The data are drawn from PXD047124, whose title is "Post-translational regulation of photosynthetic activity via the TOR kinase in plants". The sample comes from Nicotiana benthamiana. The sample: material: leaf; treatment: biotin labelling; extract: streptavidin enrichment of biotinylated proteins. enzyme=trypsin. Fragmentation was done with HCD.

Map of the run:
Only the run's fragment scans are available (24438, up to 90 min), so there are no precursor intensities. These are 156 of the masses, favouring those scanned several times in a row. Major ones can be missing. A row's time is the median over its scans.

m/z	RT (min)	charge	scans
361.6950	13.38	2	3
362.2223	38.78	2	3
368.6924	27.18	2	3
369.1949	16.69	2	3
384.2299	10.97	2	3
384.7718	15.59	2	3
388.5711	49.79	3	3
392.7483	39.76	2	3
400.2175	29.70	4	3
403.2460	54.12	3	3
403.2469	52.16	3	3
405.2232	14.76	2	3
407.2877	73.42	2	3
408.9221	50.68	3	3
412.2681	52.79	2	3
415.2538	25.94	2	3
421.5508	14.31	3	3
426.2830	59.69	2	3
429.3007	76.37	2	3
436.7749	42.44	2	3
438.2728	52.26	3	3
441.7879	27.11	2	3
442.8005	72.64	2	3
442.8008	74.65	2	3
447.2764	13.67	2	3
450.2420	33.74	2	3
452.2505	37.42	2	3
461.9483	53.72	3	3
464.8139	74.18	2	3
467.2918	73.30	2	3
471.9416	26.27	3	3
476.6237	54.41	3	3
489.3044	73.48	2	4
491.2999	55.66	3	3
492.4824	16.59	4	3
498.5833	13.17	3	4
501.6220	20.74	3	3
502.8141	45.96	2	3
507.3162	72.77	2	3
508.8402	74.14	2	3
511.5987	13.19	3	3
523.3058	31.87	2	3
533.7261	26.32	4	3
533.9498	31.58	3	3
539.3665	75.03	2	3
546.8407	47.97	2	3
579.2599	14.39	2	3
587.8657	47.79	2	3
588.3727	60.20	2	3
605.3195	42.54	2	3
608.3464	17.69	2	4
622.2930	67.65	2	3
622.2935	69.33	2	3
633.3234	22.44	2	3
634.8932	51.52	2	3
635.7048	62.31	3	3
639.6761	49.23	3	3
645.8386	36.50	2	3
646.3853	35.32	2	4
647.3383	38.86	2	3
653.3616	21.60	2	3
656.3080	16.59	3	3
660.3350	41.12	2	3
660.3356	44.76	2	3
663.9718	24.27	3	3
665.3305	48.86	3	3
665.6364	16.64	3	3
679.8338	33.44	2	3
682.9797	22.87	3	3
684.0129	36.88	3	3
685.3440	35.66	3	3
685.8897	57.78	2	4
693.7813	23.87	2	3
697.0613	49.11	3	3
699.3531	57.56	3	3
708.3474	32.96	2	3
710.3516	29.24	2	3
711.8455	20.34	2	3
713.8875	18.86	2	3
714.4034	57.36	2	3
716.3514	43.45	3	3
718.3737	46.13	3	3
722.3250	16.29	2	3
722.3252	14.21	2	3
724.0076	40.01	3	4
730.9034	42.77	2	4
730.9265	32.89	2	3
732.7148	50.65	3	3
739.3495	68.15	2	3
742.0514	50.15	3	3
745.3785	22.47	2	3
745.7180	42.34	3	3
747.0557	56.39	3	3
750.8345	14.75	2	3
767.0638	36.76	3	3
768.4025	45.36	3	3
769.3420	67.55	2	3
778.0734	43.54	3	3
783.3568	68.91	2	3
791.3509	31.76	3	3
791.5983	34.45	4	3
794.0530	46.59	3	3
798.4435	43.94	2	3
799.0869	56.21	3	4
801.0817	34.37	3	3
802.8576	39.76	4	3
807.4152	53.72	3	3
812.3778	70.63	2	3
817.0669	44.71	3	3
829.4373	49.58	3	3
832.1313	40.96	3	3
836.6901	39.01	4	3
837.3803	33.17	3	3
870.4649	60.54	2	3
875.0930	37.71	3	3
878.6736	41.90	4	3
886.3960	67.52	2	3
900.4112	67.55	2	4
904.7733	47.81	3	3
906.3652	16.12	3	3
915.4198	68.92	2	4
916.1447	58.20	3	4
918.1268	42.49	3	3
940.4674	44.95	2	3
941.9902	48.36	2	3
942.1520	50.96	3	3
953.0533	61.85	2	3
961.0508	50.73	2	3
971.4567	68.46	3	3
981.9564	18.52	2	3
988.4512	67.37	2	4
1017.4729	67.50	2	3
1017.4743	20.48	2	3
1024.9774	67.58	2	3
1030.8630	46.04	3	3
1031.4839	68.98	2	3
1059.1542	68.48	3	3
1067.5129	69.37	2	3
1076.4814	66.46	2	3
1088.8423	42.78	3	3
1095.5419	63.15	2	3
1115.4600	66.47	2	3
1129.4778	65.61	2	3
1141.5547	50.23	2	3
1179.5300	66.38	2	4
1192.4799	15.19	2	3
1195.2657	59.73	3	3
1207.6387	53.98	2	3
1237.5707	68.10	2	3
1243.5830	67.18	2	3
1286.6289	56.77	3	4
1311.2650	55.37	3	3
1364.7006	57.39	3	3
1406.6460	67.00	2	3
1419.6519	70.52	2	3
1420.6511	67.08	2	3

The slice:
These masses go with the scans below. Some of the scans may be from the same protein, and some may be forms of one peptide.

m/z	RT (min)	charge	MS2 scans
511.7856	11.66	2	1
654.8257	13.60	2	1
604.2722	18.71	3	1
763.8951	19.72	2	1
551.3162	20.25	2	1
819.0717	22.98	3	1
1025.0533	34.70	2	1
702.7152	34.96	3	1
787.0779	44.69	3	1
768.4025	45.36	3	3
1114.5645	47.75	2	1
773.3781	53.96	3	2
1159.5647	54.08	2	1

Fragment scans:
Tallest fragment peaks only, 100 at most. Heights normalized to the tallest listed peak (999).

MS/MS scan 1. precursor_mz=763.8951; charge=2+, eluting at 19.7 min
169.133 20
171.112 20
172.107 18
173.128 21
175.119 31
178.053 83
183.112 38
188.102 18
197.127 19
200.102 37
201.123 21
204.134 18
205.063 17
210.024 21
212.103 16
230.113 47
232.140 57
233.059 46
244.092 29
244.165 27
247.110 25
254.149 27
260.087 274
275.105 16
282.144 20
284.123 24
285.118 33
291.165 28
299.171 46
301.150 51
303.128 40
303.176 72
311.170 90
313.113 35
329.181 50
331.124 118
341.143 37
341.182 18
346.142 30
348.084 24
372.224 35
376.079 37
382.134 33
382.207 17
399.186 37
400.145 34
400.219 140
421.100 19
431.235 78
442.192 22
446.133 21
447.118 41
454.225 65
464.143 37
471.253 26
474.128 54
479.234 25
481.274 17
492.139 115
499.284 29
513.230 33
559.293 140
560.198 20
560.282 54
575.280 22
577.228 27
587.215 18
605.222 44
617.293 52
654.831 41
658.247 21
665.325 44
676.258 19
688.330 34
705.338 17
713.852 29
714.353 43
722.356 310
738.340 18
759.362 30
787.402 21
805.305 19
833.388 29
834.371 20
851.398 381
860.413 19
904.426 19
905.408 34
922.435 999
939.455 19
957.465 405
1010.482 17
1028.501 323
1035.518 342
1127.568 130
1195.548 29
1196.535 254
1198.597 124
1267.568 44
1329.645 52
Matches:
#1 VTQAVAPTAAYYSGK - 0.99
From: REF/SRPP-like protein At3g05500 (LOC104226591, A0A1U7WQF5, Nicotiana sylvestris)
Marked peaks: 173.128 -> a2, 183.112 -> b2-H2O, 201.123 -> b2, 204.134 -> y2, 291.165 -> y3, 299.171 -> int QAV, 301.150 -> int TQA, 311.170 -> b3-H2O, 329.181 -> b3, 341.182 -> int APTA, 372.224 -> a4, 382.207 -> b4-H2O, 400.219 -> b4, 454.225 -> y4, 479.234 -> y9(2+), 481.274 -> b5-H2O, 499.284 -> b5, 617.293 -> y5, 654.831 -> y13-H2O(2+), 688.330 -> y6, 714.353 -> y14(2+), 759.362 -> y7, 860.413 -> y8, 939.455 -> y9-H2O, 957.465 -> y9, 1010.482 -> y10-H2O, 1028.501 -> y10, 1127.568 -> y11, 1198.597 -> y12

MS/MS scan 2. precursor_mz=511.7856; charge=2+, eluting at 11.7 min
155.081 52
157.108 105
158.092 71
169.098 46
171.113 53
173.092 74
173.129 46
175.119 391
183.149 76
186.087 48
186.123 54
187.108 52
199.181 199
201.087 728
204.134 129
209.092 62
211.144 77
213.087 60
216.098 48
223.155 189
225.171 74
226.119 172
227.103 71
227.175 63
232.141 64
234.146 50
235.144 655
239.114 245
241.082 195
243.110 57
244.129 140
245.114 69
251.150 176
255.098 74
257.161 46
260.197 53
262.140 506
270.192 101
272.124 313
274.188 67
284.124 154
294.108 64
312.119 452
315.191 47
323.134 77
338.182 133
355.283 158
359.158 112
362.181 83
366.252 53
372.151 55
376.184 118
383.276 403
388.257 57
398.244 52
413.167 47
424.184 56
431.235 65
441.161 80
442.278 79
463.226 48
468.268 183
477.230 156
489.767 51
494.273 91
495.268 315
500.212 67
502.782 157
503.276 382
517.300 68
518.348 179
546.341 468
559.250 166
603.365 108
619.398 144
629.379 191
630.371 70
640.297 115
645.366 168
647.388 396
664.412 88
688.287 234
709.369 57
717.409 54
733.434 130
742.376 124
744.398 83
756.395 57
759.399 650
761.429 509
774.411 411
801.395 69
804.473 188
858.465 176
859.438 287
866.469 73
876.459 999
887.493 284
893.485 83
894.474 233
Matches:
#1 RLIYTNDK - 0.99
From: ferredoxin--NADP(+) reductase (A0A481NUV9, Nicotiana benthamiana)
Marked peaks: 244.129 -> y2-H2O, 245.114 -> y2-NH3, 262.140 -> y2, 270.192 -> b2, 315.191 -> b5-H2O(2+), 355.283 -> a3, 359.158 -> y3-NH3, 366.252 -> b3-NH3, 376.184 -> y3, 383.276 -> b3, 477.230 -> y4, 502.782 -> p-H2O(2+), 503.276 -> p-NH3(2+), 518.348 -> a4, 546.341 -> b4, 629.379 -> b5-H2O, 630.371 -> b5-NH3, 640.297 -> y5, 647.388 -> b5, 733.434 -> a6, 744.398 -> b6-NH3, 761.429 -> b6, 859.438 -> b7-NH3, 866.469 -> y7, 876.459 -> b7

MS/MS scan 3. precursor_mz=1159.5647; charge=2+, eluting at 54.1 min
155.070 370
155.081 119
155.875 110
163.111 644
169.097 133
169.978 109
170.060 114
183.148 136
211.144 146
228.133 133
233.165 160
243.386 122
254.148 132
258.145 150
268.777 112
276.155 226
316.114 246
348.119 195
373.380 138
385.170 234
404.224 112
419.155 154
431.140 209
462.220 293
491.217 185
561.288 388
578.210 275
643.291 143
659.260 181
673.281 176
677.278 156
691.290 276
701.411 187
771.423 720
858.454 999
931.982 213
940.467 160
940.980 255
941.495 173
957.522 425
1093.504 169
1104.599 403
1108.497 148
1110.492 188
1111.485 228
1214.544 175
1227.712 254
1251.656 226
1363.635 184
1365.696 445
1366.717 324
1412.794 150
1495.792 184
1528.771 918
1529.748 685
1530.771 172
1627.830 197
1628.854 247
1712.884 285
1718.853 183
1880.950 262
Matches:
#1 IFDDEAVYNFFVSPIVGEEK - 0.99
From: ATP synthase delta chain, chloroplastic (LOC104229705, A0A1U7X2J7, Nicotiana sylvestris)
Marked peaks: 183.148 -> int PI-CO, 211.144 -> int PI, 233.165 -> a2, 258.145 -> y2-H2O, 276.155 -> y2, 316.114 -> int DEA, 431.140 -> int DDEA, 462.220 -> y4, 491.217 -> b4, 561.288 -> y5, 673.281 -> b6-H2O, 691.290 -> b6, 771.423 -> y7, 858.454 -> y8, 957.522 -> y9, 1104.599 -> y10, 1214.544 -> b10, 1251.656 -> y11, 1365.696 -> y12, 1528.771 -> y13, 1627.830 -> y14

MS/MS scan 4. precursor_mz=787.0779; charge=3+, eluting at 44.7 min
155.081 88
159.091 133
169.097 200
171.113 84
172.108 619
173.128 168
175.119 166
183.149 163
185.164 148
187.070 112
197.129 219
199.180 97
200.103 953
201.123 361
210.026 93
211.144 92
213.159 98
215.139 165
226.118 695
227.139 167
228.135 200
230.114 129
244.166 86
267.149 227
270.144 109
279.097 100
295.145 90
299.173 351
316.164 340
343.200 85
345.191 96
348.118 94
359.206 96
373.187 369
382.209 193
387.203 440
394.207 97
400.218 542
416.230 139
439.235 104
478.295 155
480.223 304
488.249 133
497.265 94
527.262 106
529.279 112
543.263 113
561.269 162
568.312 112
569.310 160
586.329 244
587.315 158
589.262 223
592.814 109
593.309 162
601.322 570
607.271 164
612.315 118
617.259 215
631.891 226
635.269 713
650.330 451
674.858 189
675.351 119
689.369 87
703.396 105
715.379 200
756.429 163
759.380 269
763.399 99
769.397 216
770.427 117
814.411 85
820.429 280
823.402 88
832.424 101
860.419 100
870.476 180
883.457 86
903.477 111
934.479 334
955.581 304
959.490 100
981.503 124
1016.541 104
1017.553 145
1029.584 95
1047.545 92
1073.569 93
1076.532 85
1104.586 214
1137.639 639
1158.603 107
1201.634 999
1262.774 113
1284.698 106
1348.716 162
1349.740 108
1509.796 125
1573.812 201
Matches:
#1 [Carbamidomethyl]-AAVTPAFAPQFPGLNGLGISM[Oxidation]AR - 0.75
From: Germin-like protein (LOC104233238, A0A1U7WYB1, Nicotiana sylvestris), if the peptide is right
Marked peaks: 172.108 -> a2, 175.119 -> y1, 200.103 -> b2, 228.135 -> int GLG, 270.144 -> int TPA, 299.173 -> b3, 316.164 -> int PAF, 373.187 -> int PQF, 382.209 -> y7(2+), 387.203 -> int PAFA, 400.218 -> b4, 480.223 -> y4, 497.265 -> b5, 527.262 -> int PQFPG, 568.312 -> b6, 586.329 -> y6-CH4SO, 592.814 -> y12-NH3(2+), 593.309 -> y5, 601.322 -> y12(2+), 612.315 -> int PAFAPQ, 650.330 -> y6, 674.858 -> y13(2+), 715.379 -> b7, 763.399 -> y7, 814.411 -> y16-NH3(2+), 820.429 -> y8, 870.476 -> y9-CH4SO, 883.457 -> b9, 934.479 -> y9, 1047.545 -> y10, 1104.586 -> y11, 1137.639 -> y12-CH4SO, 1158.603 -> b11, 1201.634 -> y12, 1284.698 -> y13-CH4SO, 1348.716 -> y13, 1573.812 -> y15

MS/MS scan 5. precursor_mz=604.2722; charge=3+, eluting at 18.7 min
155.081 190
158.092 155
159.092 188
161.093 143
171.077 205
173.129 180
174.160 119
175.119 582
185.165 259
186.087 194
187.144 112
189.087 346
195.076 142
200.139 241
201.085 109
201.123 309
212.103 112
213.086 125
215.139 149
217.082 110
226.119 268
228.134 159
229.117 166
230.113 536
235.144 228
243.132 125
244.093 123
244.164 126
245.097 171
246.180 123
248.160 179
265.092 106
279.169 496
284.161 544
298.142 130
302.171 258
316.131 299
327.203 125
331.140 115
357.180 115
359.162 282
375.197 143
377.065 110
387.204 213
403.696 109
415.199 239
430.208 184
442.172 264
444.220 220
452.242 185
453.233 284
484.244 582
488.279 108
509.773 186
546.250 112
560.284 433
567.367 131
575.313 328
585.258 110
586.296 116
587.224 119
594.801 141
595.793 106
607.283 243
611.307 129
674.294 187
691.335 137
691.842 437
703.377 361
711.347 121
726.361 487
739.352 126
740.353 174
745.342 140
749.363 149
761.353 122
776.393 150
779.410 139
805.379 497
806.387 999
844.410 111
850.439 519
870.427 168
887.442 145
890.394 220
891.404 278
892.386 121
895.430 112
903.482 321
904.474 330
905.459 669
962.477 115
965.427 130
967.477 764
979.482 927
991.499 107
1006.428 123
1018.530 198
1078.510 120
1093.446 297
Matches: unassigned

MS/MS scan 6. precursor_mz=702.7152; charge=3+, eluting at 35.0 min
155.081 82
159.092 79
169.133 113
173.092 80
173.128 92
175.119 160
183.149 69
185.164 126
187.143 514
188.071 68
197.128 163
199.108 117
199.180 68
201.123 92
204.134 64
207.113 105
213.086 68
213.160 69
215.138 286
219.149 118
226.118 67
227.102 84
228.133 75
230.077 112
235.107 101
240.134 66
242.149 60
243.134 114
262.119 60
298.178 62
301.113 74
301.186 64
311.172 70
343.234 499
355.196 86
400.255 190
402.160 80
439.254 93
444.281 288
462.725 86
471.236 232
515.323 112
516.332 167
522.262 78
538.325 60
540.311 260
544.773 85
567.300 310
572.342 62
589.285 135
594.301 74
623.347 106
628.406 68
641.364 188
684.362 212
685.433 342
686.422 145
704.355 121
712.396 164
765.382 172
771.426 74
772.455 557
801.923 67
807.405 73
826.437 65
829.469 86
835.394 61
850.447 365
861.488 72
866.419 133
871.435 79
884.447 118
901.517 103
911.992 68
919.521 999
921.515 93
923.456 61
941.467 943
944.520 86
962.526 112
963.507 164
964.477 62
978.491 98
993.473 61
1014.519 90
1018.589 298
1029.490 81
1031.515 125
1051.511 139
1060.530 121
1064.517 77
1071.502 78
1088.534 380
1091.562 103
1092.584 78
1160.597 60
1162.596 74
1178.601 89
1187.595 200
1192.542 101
Matches:
#1 K[Carbamidomethyl]PSAVTANDFVFSGLATPVK - 0.40
#2 [Carbamidomethyl]-KPSAVTANDFVFSGLATPVK - 0.15
These differ only in where the modification sits.
From: Germin-like protein (LOC104233238, A0A1U7WYB1, Nicotiana sylvestris), if the peptide is right
Marked peaks (top candidate): 155.081 -> int TA-H2O, 169.133 -> int PV-CO, 173.092 -> int TA, 173.128 -> int VT-CO, 197.128 -> int PV, 199.108 -> int TP, 201.123 -> int VT, 207.113 -> int FS-CO, 230.077 -> int ND, 235.107 -> int FS, 242.149 -> int GLA, 301.113 -> int AND, 343.234 -> y3, 355.196 -> int PSAV, 402.160 -> int TAND, 444.281 -> y4, 462.725 -> b9-NH3(2+), 471.236 -> b9(2+), 515.323 -> y5, 540.311 -> b5, 544.773 -> b10(2+), 594.301 -> b11(2+), 623.347 -> b6-H2O, 628.406 -> y6, 641.364 -> b6, 685.433 -> y7, 712.396 -> b7, 772.455 -> y8, 826.437 -> b8, 901.517 -> y9-H2O, 919.521 -> y9, 923.456 -> b9-H2O, 941.467 -> b9, 1018.589 -> y10, 1071.502 -> b10-NH3, 1088.534 -> b10, 1187.595 -> b11

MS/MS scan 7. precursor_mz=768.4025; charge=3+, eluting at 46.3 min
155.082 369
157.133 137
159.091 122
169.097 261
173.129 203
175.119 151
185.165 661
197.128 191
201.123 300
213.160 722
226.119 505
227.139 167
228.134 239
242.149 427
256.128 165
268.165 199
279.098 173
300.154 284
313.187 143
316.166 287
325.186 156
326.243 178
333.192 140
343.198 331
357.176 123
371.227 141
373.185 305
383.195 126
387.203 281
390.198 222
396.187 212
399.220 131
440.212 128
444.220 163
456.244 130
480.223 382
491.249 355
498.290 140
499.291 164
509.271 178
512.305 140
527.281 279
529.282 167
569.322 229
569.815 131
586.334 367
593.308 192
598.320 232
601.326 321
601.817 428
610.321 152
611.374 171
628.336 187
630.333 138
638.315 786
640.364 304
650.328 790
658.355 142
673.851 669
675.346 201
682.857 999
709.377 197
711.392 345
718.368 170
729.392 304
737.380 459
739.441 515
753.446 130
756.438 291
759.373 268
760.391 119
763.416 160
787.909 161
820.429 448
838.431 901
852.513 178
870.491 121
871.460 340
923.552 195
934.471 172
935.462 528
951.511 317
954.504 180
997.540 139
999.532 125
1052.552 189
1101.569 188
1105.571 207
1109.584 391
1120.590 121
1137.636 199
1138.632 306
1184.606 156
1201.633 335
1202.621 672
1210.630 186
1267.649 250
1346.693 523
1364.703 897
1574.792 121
Matches:
#1 AAVTPAFAPQFPGLN[Deamidated]GLGISM[Oxidation]AR - 0.99
From: Germin-like protein (LOC104233238, A0A1U7WYB1, Nicotiana sylvestris)
Marked peaks: 175.119 -> y1, 228.134 -> int GLG, 242.149 -> b3, 268.165 -> int PGL, 316.166 -> int PAF, 325.186 -> b4-H2O, 343.198 -> b4, 371.227 -> int LGIS, 373.185 -> int PQF, 383.195 -> int PGLN[Deamidated], 387.203 -> int PAFA, 399.220 -> int LN[Deamidated]GL, 440.212 -> int PGLN[Deamidated]G, 480.223 -> y4, 569.815 -> y12-CH4SO(2+), 586.334 -> y6-CH4SO, 593.308 -> y5, 601.817 -> y12(2+), 650.328 -> y6, 658.355 -> b7, 675.346 -> y13(2+), 711.392 -> b8-H2O, 729.392 -> b8, 756.438 -> y8-CH4SO, 763.416 -> y7, 787.909 -> y15(2+), 820.429 -> y8, 871.460 -> y9-CH4SO, 935.462 -> y9, 954.504 -> b10, 1101.569 -> b11, 1105.571 -> y11, 1184.606 -> y12-H2O, 1202.621 -> y12, 1574.792 -> y15

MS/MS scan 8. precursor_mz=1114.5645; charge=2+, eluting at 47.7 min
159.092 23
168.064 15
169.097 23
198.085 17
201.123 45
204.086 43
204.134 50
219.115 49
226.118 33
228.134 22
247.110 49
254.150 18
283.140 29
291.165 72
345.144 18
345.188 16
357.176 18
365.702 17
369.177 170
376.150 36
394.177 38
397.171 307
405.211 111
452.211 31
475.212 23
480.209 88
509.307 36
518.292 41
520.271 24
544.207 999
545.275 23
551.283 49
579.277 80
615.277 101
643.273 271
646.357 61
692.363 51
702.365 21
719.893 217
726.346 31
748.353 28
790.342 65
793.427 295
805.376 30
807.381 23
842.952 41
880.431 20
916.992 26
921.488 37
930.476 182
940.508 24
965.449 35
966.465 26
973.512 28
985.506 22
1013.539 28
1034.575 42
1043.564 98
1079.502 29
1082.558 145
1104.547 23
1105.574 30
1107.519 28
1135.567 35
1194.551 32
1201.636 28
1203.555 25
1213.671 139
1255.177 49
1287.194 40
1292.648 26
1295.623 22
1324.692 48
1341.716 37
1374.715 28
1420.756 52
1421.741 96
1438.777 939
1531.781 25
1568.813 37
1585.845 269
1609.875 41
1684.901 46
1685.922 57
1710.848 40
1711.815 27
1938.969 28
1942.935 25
Matches:
#1 [Gln->pyro-Glu]-QGDIM[Oxidation]VFPQGLLHFQINSGK - 0.99
From: Germin-like protein (LOC104233238, A0A1U7WYB1, Nicotiana sylvestris)
Marked peaks: 204.134 -> y2, 219.115 -> int M[Oxidation]V-CO, 226.118 -> int PQ, 228.134 -> int IN, 247.110 -> int M[Oxidation]V, 283.140 -> int PQG, 291.165 -> y3, 369.177 -> a4, 376.150 -> int DIM[Oxidation], 394.177 -> int M[Oxidation]VF, 397.171 -> b4, 405.211 -> y4, 480.209 -> b5-CH4SO, 509.307 -> int PQGLL, 518.292 -> y5, 544.207 -> b5, 579.277 -> b6-CH4SO, 615.277 -> a6, 643.273 -> b6, 646.357 -> y6, 719.893 -> y13(2+), 726.346 -> b7-CH4SO, 790.342 -> b7, 793.427 -> y7, 842.952 -> y15(2+), 930.476 -> y8, 1043.564 -> y9, 1082.558 -> p-CH4SO(2+), 1213.671 -> y11, 1324.692 -> y12-NH3, 1341.716 -> y12, 1420.756 -> y13-H2O, 1421.741 -> y13-NH3, 1438.777 -> y13, 1568.813 -> y14-NH3, 1585.845 -> y14, 1684.901 -> y15, 1710.848 -> b15

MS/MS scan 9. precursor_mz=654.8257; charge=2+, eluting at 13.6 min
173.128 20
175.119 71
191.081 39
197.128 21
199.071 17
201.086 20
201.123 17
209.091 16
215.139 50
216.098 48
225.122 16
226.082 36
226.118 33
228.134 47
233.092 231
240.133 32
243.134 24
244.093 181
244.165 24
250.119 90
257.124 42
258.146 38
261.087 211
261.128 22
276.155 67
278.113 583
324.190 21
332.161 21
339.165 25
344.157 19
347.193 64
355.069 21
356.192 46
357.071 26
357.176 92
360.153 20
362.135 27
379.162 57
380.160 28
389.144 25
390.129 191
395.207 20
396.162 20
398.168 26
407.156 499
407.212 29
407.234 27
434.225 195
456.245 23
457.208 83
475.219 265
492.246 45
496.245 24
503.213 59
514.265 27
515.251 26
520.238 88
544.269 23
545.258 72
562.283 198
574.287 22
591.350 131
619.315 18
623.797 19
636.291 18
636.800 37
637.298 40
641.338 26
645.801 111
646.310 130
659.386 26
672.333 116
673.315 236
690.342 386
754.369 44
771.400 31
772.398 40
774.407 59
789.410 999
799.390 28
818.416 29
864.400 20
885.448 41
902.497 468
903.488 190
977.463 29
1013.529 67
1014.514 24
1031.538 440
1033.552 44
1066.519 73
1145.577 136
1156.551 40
Matches:
#1 YNEIVQQSAEK - 0.99
From: REF/SRPP-like protein At3g05500 (LOC104226591, A0A1U7WQF5, Nicotiana sylvestris)
Marked peaks: 201.086 -> int AE, 215.139 -> int EI-CO, 216.098 -> int QS, 225.122 -> int EI-H2O, 226.082 -> int NE-H2O, 228.134 -> int VQ, 243.134 -> int EI, 244.093 -> int NE, 250.119 -> a2, 257.124 -> int QQ, 258.146 -> y2-H2O, 261.087 -> b2-NH3, 276.155 -> y2, 278.113 -> b2, 339.165 -> int NEI-H2O, 344.157 -> int QQS, 347.193 -> y3, 356.192 -> int VQQ, 357.176 -> int NEI, 379.162 -> a3, 389.144 -> b3-H2O, 390.129 -> b3-NH3, 395.207 -> y7(2+), 407.156 -> b3, 434.225 -> y4, 456.245 -> int NEIV, 492.246 -> a4, 503.213 -> b4-NH3, 520.238 -> b4, 544.269 -> y5-H2O, 545.258 -> y5-NH3, 562.283 -> y5, 619.315 -> b5, 646.310 -> p-NH3(2+), 672.333 -> y6-H2O, 673.315 -> y6-NH3, 690.342 -> y6, 771.400 -> y7-H2O, 789.410 -> y7, 902.497 -> y8, 1013.529 -> y9-H2O, 1014.514 -> y9-NH3, 1031.538 -> y9, 1145.577 -> y10

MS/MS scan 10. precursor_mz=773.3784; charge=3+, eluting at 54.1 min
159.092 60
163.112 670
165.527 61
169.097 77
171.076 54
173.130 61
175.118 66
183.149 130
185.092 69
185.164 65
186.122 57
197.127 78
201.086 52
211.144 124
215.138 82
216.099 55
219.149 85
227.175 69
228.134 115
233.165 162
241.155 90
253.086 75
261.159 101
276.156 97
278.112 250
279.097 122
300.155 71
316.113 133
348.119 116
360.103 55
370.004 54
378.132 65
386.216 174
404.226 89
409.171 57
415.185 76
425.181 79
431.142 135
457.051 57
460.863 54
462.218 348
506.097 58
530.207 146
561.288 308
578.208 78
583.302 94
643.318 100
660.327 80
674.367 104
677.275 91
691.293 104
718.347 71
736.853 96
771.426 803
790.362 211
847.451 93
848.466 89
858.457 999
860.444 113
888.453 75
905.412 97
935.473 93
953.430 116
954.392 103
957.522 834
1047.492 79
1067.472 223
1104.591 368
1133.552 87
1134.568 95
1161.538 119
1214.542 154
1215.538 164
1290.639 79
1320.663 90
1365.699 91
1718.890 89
The same neutral mass as scan 3, in a different charge state and at about the same time. Shared peaks include that scan's y2, y4, y5, y7, y8, y9, y10 and y12.
Matches:
#1 IFDDEAVYNFFVSPIVGEEK - 0.99
From: ATP synthase delta chain, chloroplastic (LOC104229705, A0A1U7X2J7, Nicotiana sylvestris)
Marked peaks: 183.149 -> int PI-CO, 185.092 -> int SP, 201.086 -> int EA, 211.144 -> int PI, 233.165 -> a2, 261.159 -> b2, 276.156 -> y2, 278.112 -> int YN, 300.155 -> int EAV, 316.113 -> int DEA, 360.103 -> int DDE, 378.132 -> int FDD, 386.216 -> y7(2+), 415.185 -> int DEAV, 425.181 -> int YNF, 431.142 -> int DDEA, 462.218 -> y4, 561.288 -> y5, 674.367 -> y6, 691.293 -> b6, 771.426 -> y7, 790.362 -> b7, 858.457 -> y8, 953.430 -> b8, 957.522 -> y9, 1067.472 -> b9, 1104.591 -> y10, 1214.542 -> b10, 1215.538 -> b10+i, 1365.699 -> y12

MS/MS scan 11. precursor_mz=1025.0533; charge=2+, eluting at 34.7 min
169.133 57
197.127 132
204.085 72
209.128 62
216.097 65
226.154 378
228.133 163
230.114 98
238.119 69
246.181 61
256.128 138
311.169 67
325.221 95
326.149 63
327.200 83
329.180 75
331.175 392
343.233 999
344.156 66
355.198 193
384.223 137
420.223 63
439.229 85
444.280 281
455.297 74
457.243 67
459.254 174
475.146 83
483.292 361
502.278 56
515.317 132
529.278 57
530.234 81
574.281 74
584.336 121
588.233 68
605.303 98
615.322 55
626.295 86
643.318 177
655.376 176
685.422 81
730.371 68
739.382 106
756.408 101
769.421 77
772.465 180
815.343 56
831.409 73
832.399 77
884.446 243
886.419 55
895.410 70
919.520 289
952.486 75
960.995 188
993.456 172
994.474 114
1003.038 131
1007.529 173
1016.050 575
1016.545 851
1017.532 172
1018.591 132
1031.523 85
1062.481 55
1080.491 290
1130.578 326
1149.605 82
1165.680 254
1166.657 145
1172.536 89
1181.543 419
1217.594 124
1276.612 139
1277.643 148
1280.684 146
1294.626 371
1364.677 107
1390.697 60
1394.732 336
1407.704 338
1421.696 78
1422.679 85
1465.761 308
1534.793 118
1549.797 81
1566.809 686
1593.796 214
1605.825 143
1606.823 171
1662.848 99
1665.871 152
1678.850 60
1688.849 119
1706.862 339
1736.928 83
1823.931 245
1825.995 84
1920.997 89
Matches:
#1 KPSAVTANDFVFSGLATPVK - 0.99
From: Germin-like protein (LOC104233238, A0A1U7WYB1, Nicotiana sylvestris)
Marked peaks: 169.133 -> int PV-CO, 197.127 -> int PV, 209.128 -> b2-NH3, 226.154 -> b2, 238.119 -> int PSA-H2O, 246.181 -> y2, 256.128 -> int PSA, 325.221 -> y3-H2O, 329.180 -> int SGLA, 343.233 -> y3, 355.198 -> int PSAV, 384.223 -> b4, 444.280 -> y4, 455.297 -> a5, 483.292 -> b5, 515.317 -> y5, 584.336 -> b6, 655.376 -> b7, 685.422 -> y7, 769.421 -> b8, 772.465 -> y8, 884.446 -> b9, 919.520 -> y9, 952.486 -> y19-NH3(2+), 960.995 -> y19(2+), 1016.050 -> p-H2O(2+), 1016.545 -> p-NH3(2+), 1018.591 -> y10, 1031.523 -> b10, 1130.578 -> b11, 1277.643 -> b12, 1280.684 -> y12, 1364.677 -> b13, 1394.732 -> y13, 1421.696 -> b14, 1465.761 -> y14, 1534.793 -> b15, 1549.797 -> y15-NH3, 1566.809 -> y15, 1605.825 -> b16, 1606.823 -> b16+i, 1665.871 -> y16, 1688.849 -> b17-H2O, 1706.862 -> b17, 1736.928 -> y17, 1823.931 -> y18, 1920.997 -> y19

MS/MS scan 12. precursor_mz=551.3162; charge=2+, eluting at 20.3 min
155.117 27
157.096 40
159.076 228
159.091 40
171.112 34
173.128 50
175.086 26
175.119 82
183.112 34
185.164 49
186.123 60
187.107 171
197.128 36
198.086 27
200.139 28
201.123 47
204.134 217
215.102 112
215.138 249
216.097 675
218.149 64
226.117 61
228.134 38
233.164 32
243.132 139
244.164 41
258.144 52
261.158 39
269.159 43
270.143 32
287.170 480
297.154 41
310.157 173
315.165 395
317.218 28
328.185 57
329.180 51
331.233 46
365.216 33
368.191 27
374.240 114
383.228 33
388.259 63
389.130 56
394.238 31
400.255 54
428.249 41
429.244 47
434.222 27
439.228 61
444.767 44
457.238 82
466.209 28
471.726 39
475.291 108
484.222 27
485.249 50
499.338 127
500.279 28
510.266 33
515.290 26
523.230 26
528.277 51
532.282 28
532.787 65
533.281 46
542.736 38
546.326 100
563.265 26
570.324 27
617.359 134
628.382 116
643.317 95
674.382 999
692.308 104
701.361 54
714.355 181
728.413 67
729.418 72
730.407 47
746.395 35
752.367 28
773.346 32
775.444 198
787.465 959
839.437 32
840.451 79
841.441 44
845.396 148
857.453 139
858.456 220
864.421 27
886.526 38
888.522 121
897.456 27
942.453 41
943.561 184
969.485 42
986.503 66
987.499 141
Matches:
#1 SAGVIGAASGLAK - 0.99
From: REF/SRPP-like protein At3g05500 (LOC104226591, A0A1U7WQF5, Nicotiana sylvestris)
Marked peaks: 157.096 -> int GV, 159.076 -> b2, 171.112 -> int IG, 198.086 -> b3-H2O, 200.139 -> y2-H2O, 201.123 -> y2-NH3, 216.097 -> b3, 218.149 -> y2, 228.134 -> int AGV, 258.144 -> int SGL, 287.170 -> a4, 297.154 -> b4-H2O, 315.165 -> b4, 329.180 -> y8-NH3(2+), 331.233 -> y3, 388.259 -> y4, 394.238 -> y9(2+), 400.255 -> a5, 428.249 -> b5, 475.291 -> y5, 546.326 -> y6, 617.359 -> y7, 674.382 -> y8, 787.465 -> y9, 886.526 -> y10, 943.561 -> y11
Probable co-eluting peptide: C[Carbamidomethyl]PMAGTFYR [z=2] - 175.119 -> y1, 389.130 -> b3, 485.249 -> y3, 643.317 -> y5, 714.355 -> y6, 845.396 -> y7, 942.453 -> y8

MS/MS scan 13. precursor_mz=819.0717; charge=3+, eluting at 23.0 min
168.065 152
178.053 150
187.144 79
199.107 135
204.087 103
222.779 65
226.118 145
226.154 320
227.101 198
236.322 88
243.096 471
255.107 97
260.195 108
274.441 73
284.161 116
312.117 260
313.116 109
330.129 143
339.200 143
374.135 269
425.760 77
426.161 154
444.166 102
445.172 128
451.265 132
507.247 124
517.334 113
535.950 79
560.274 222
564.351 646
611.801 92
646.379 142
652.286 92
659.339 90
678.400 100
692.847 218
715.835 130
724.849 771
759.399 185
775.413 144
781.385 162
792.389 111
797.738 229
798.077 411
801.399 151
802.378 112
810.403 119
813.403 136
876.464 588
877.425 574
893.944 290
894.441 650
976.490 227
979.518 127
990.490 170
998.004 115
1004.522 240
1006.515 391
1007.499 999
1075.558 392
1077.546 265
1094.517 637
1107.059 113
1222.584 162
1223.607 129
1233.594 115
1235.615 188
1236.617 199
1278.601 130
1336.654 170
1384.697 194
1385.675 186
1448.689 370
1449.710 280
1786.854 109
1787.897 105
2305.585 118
Matches:
#1 [Acetyl]-AESNPKPQLPEM[Oxidation]AQTEEEKLK - 0.99
From: REF/SRPP-like protein At3g05500 (LOC104226591, A0A1U7WQF5, Nicotiana sylvestris)
Marked peaks: 199.107 -> int PE-CO, 226.118 -> int PQ, 226.154 -> int PK, 227.101 -> int PE, 243.096 -> b2, 260.195 -> y2, 312.117 -> b3-H2O, 330.129 -> b3, 339.200 -> int PQL, 374.135 -> int PEM[Oxidation], 426.161 -> b4-H2O, 444.166 -> b4, 445.172 -> int PEM[Oxidation]A, 451.265 -> int PKPQ, 517.334 -> y4, 564.351 -> int PKPQL, 611.801 -> y10(2+), 646.379 -> y5, 652.286 -> b6-NH3, 692.847 -> y12-CH4SO(2+), 715.835 -> y12-H2O(2+), 724.849 -> y12(2+), 775.413 -> y6, 781.385 -> y13(2+), 797.738 -> p-CH4SO(3+), 798.077 -> p-CH4SO(3+)+i, 813.403 -> p-NH3(3+), 876.464 -> y7, 893.944 -> y15(2+), 894.441 -> b8, 979.518 -> a9, 990.490 -> b9-NH3, 998.004 -> y17-NH3(2+), 1004.522 -> y8, 1006.515 -> y17(2+), 1007.499 -> b9, 1075.558 -> y9, 1107.059 -> y19(2+), 1222.584 -> y10, 1233.594 -> b11, 1384.697 -> y12-CH4SO, 1448.689 -> y12, 1786.854 -> y15

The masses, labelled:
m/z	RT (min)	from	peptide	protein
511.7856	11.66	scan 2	RLIYTNDK	ferredoxin--NADP(+) reductase (A0A481NUV9)
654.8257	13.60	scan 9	YNEIVQQSAEK	REF/SRPP-like protein At3g05500 (A0A1U7WQF5)
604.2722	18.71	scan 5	not assigned	-
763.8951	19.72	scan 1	VTQAVAPTAAYYSGK	REF/SRPP-like protein At3g05500 (A0A1U7WQF5)
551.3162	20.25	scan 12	SAGVIGAASGLAK	REF/SRPP-like protein At3g05500 (A0A1U7WQF5)
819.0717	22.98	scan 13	[Acetyl]-AESNPKPQLPEM[Oxidation]AQTEEEKLK	REF/SRPP-like protein At3g05500 (A0A1U7WQF5)
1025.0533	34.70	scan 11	KPSAVTANDFVFSGLATPVK	Germin-like protein (A0A1U7WYB1)
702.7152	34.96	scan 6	K[Carbamidomethyl]PSAVTANDFVFSGLATPVK (only a guess)	Germin-like protein (A0A1U7WYB1), if the peptide is right
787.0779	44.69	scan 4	[Carbamidomethyl]-AAVTPAFAPQFPGLNGLGISM[Oxidation]AR (uncertain)	Germin-like protein (A0A1U7WYB1), if the peptide is right
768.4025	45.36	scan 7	AAVTPAFAPQFPGLN[Deamidated]GLGISM[Oxidation]AR	Germin-like protein (A0A1U7WYB1)
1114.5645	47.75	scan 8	[Gln->pyro-Glu]-QGDIM[Oxidation]VFPQGLLHFQINSGK	Germin-like protein (A0A1U7WYB1)
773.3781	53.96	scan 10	IFDDEAVYNFFVSPIVGEEK	ATP synthase delta chain, chloroplastic (A0A1U7X2J7)
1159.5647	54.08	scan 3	IFDDEAVYNFFVSPIVGEEK	ATP synthase delta chain, chloroplastic (A0A1U7X2J7)

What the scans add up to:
- Scans 1, 9, 12 and 13: 4 peptides of REF/SRPP-like protein At3g05500 (LOC104226591, A0A1U7WQF5, Nicotiana sylvestris). These scans cover residues 2-22, 120-132 and 173-198 of its 226 residues.
- Scans 7, 8 and 11: 3 peptides of Germin-like protein (LOC104233238, A0A1U7WYB1, Nicotiana sylvestris). These scans cover residues 41-60, 67-89 and 136-155 of its 210 residues. Scans 4 and 6 may belong here too.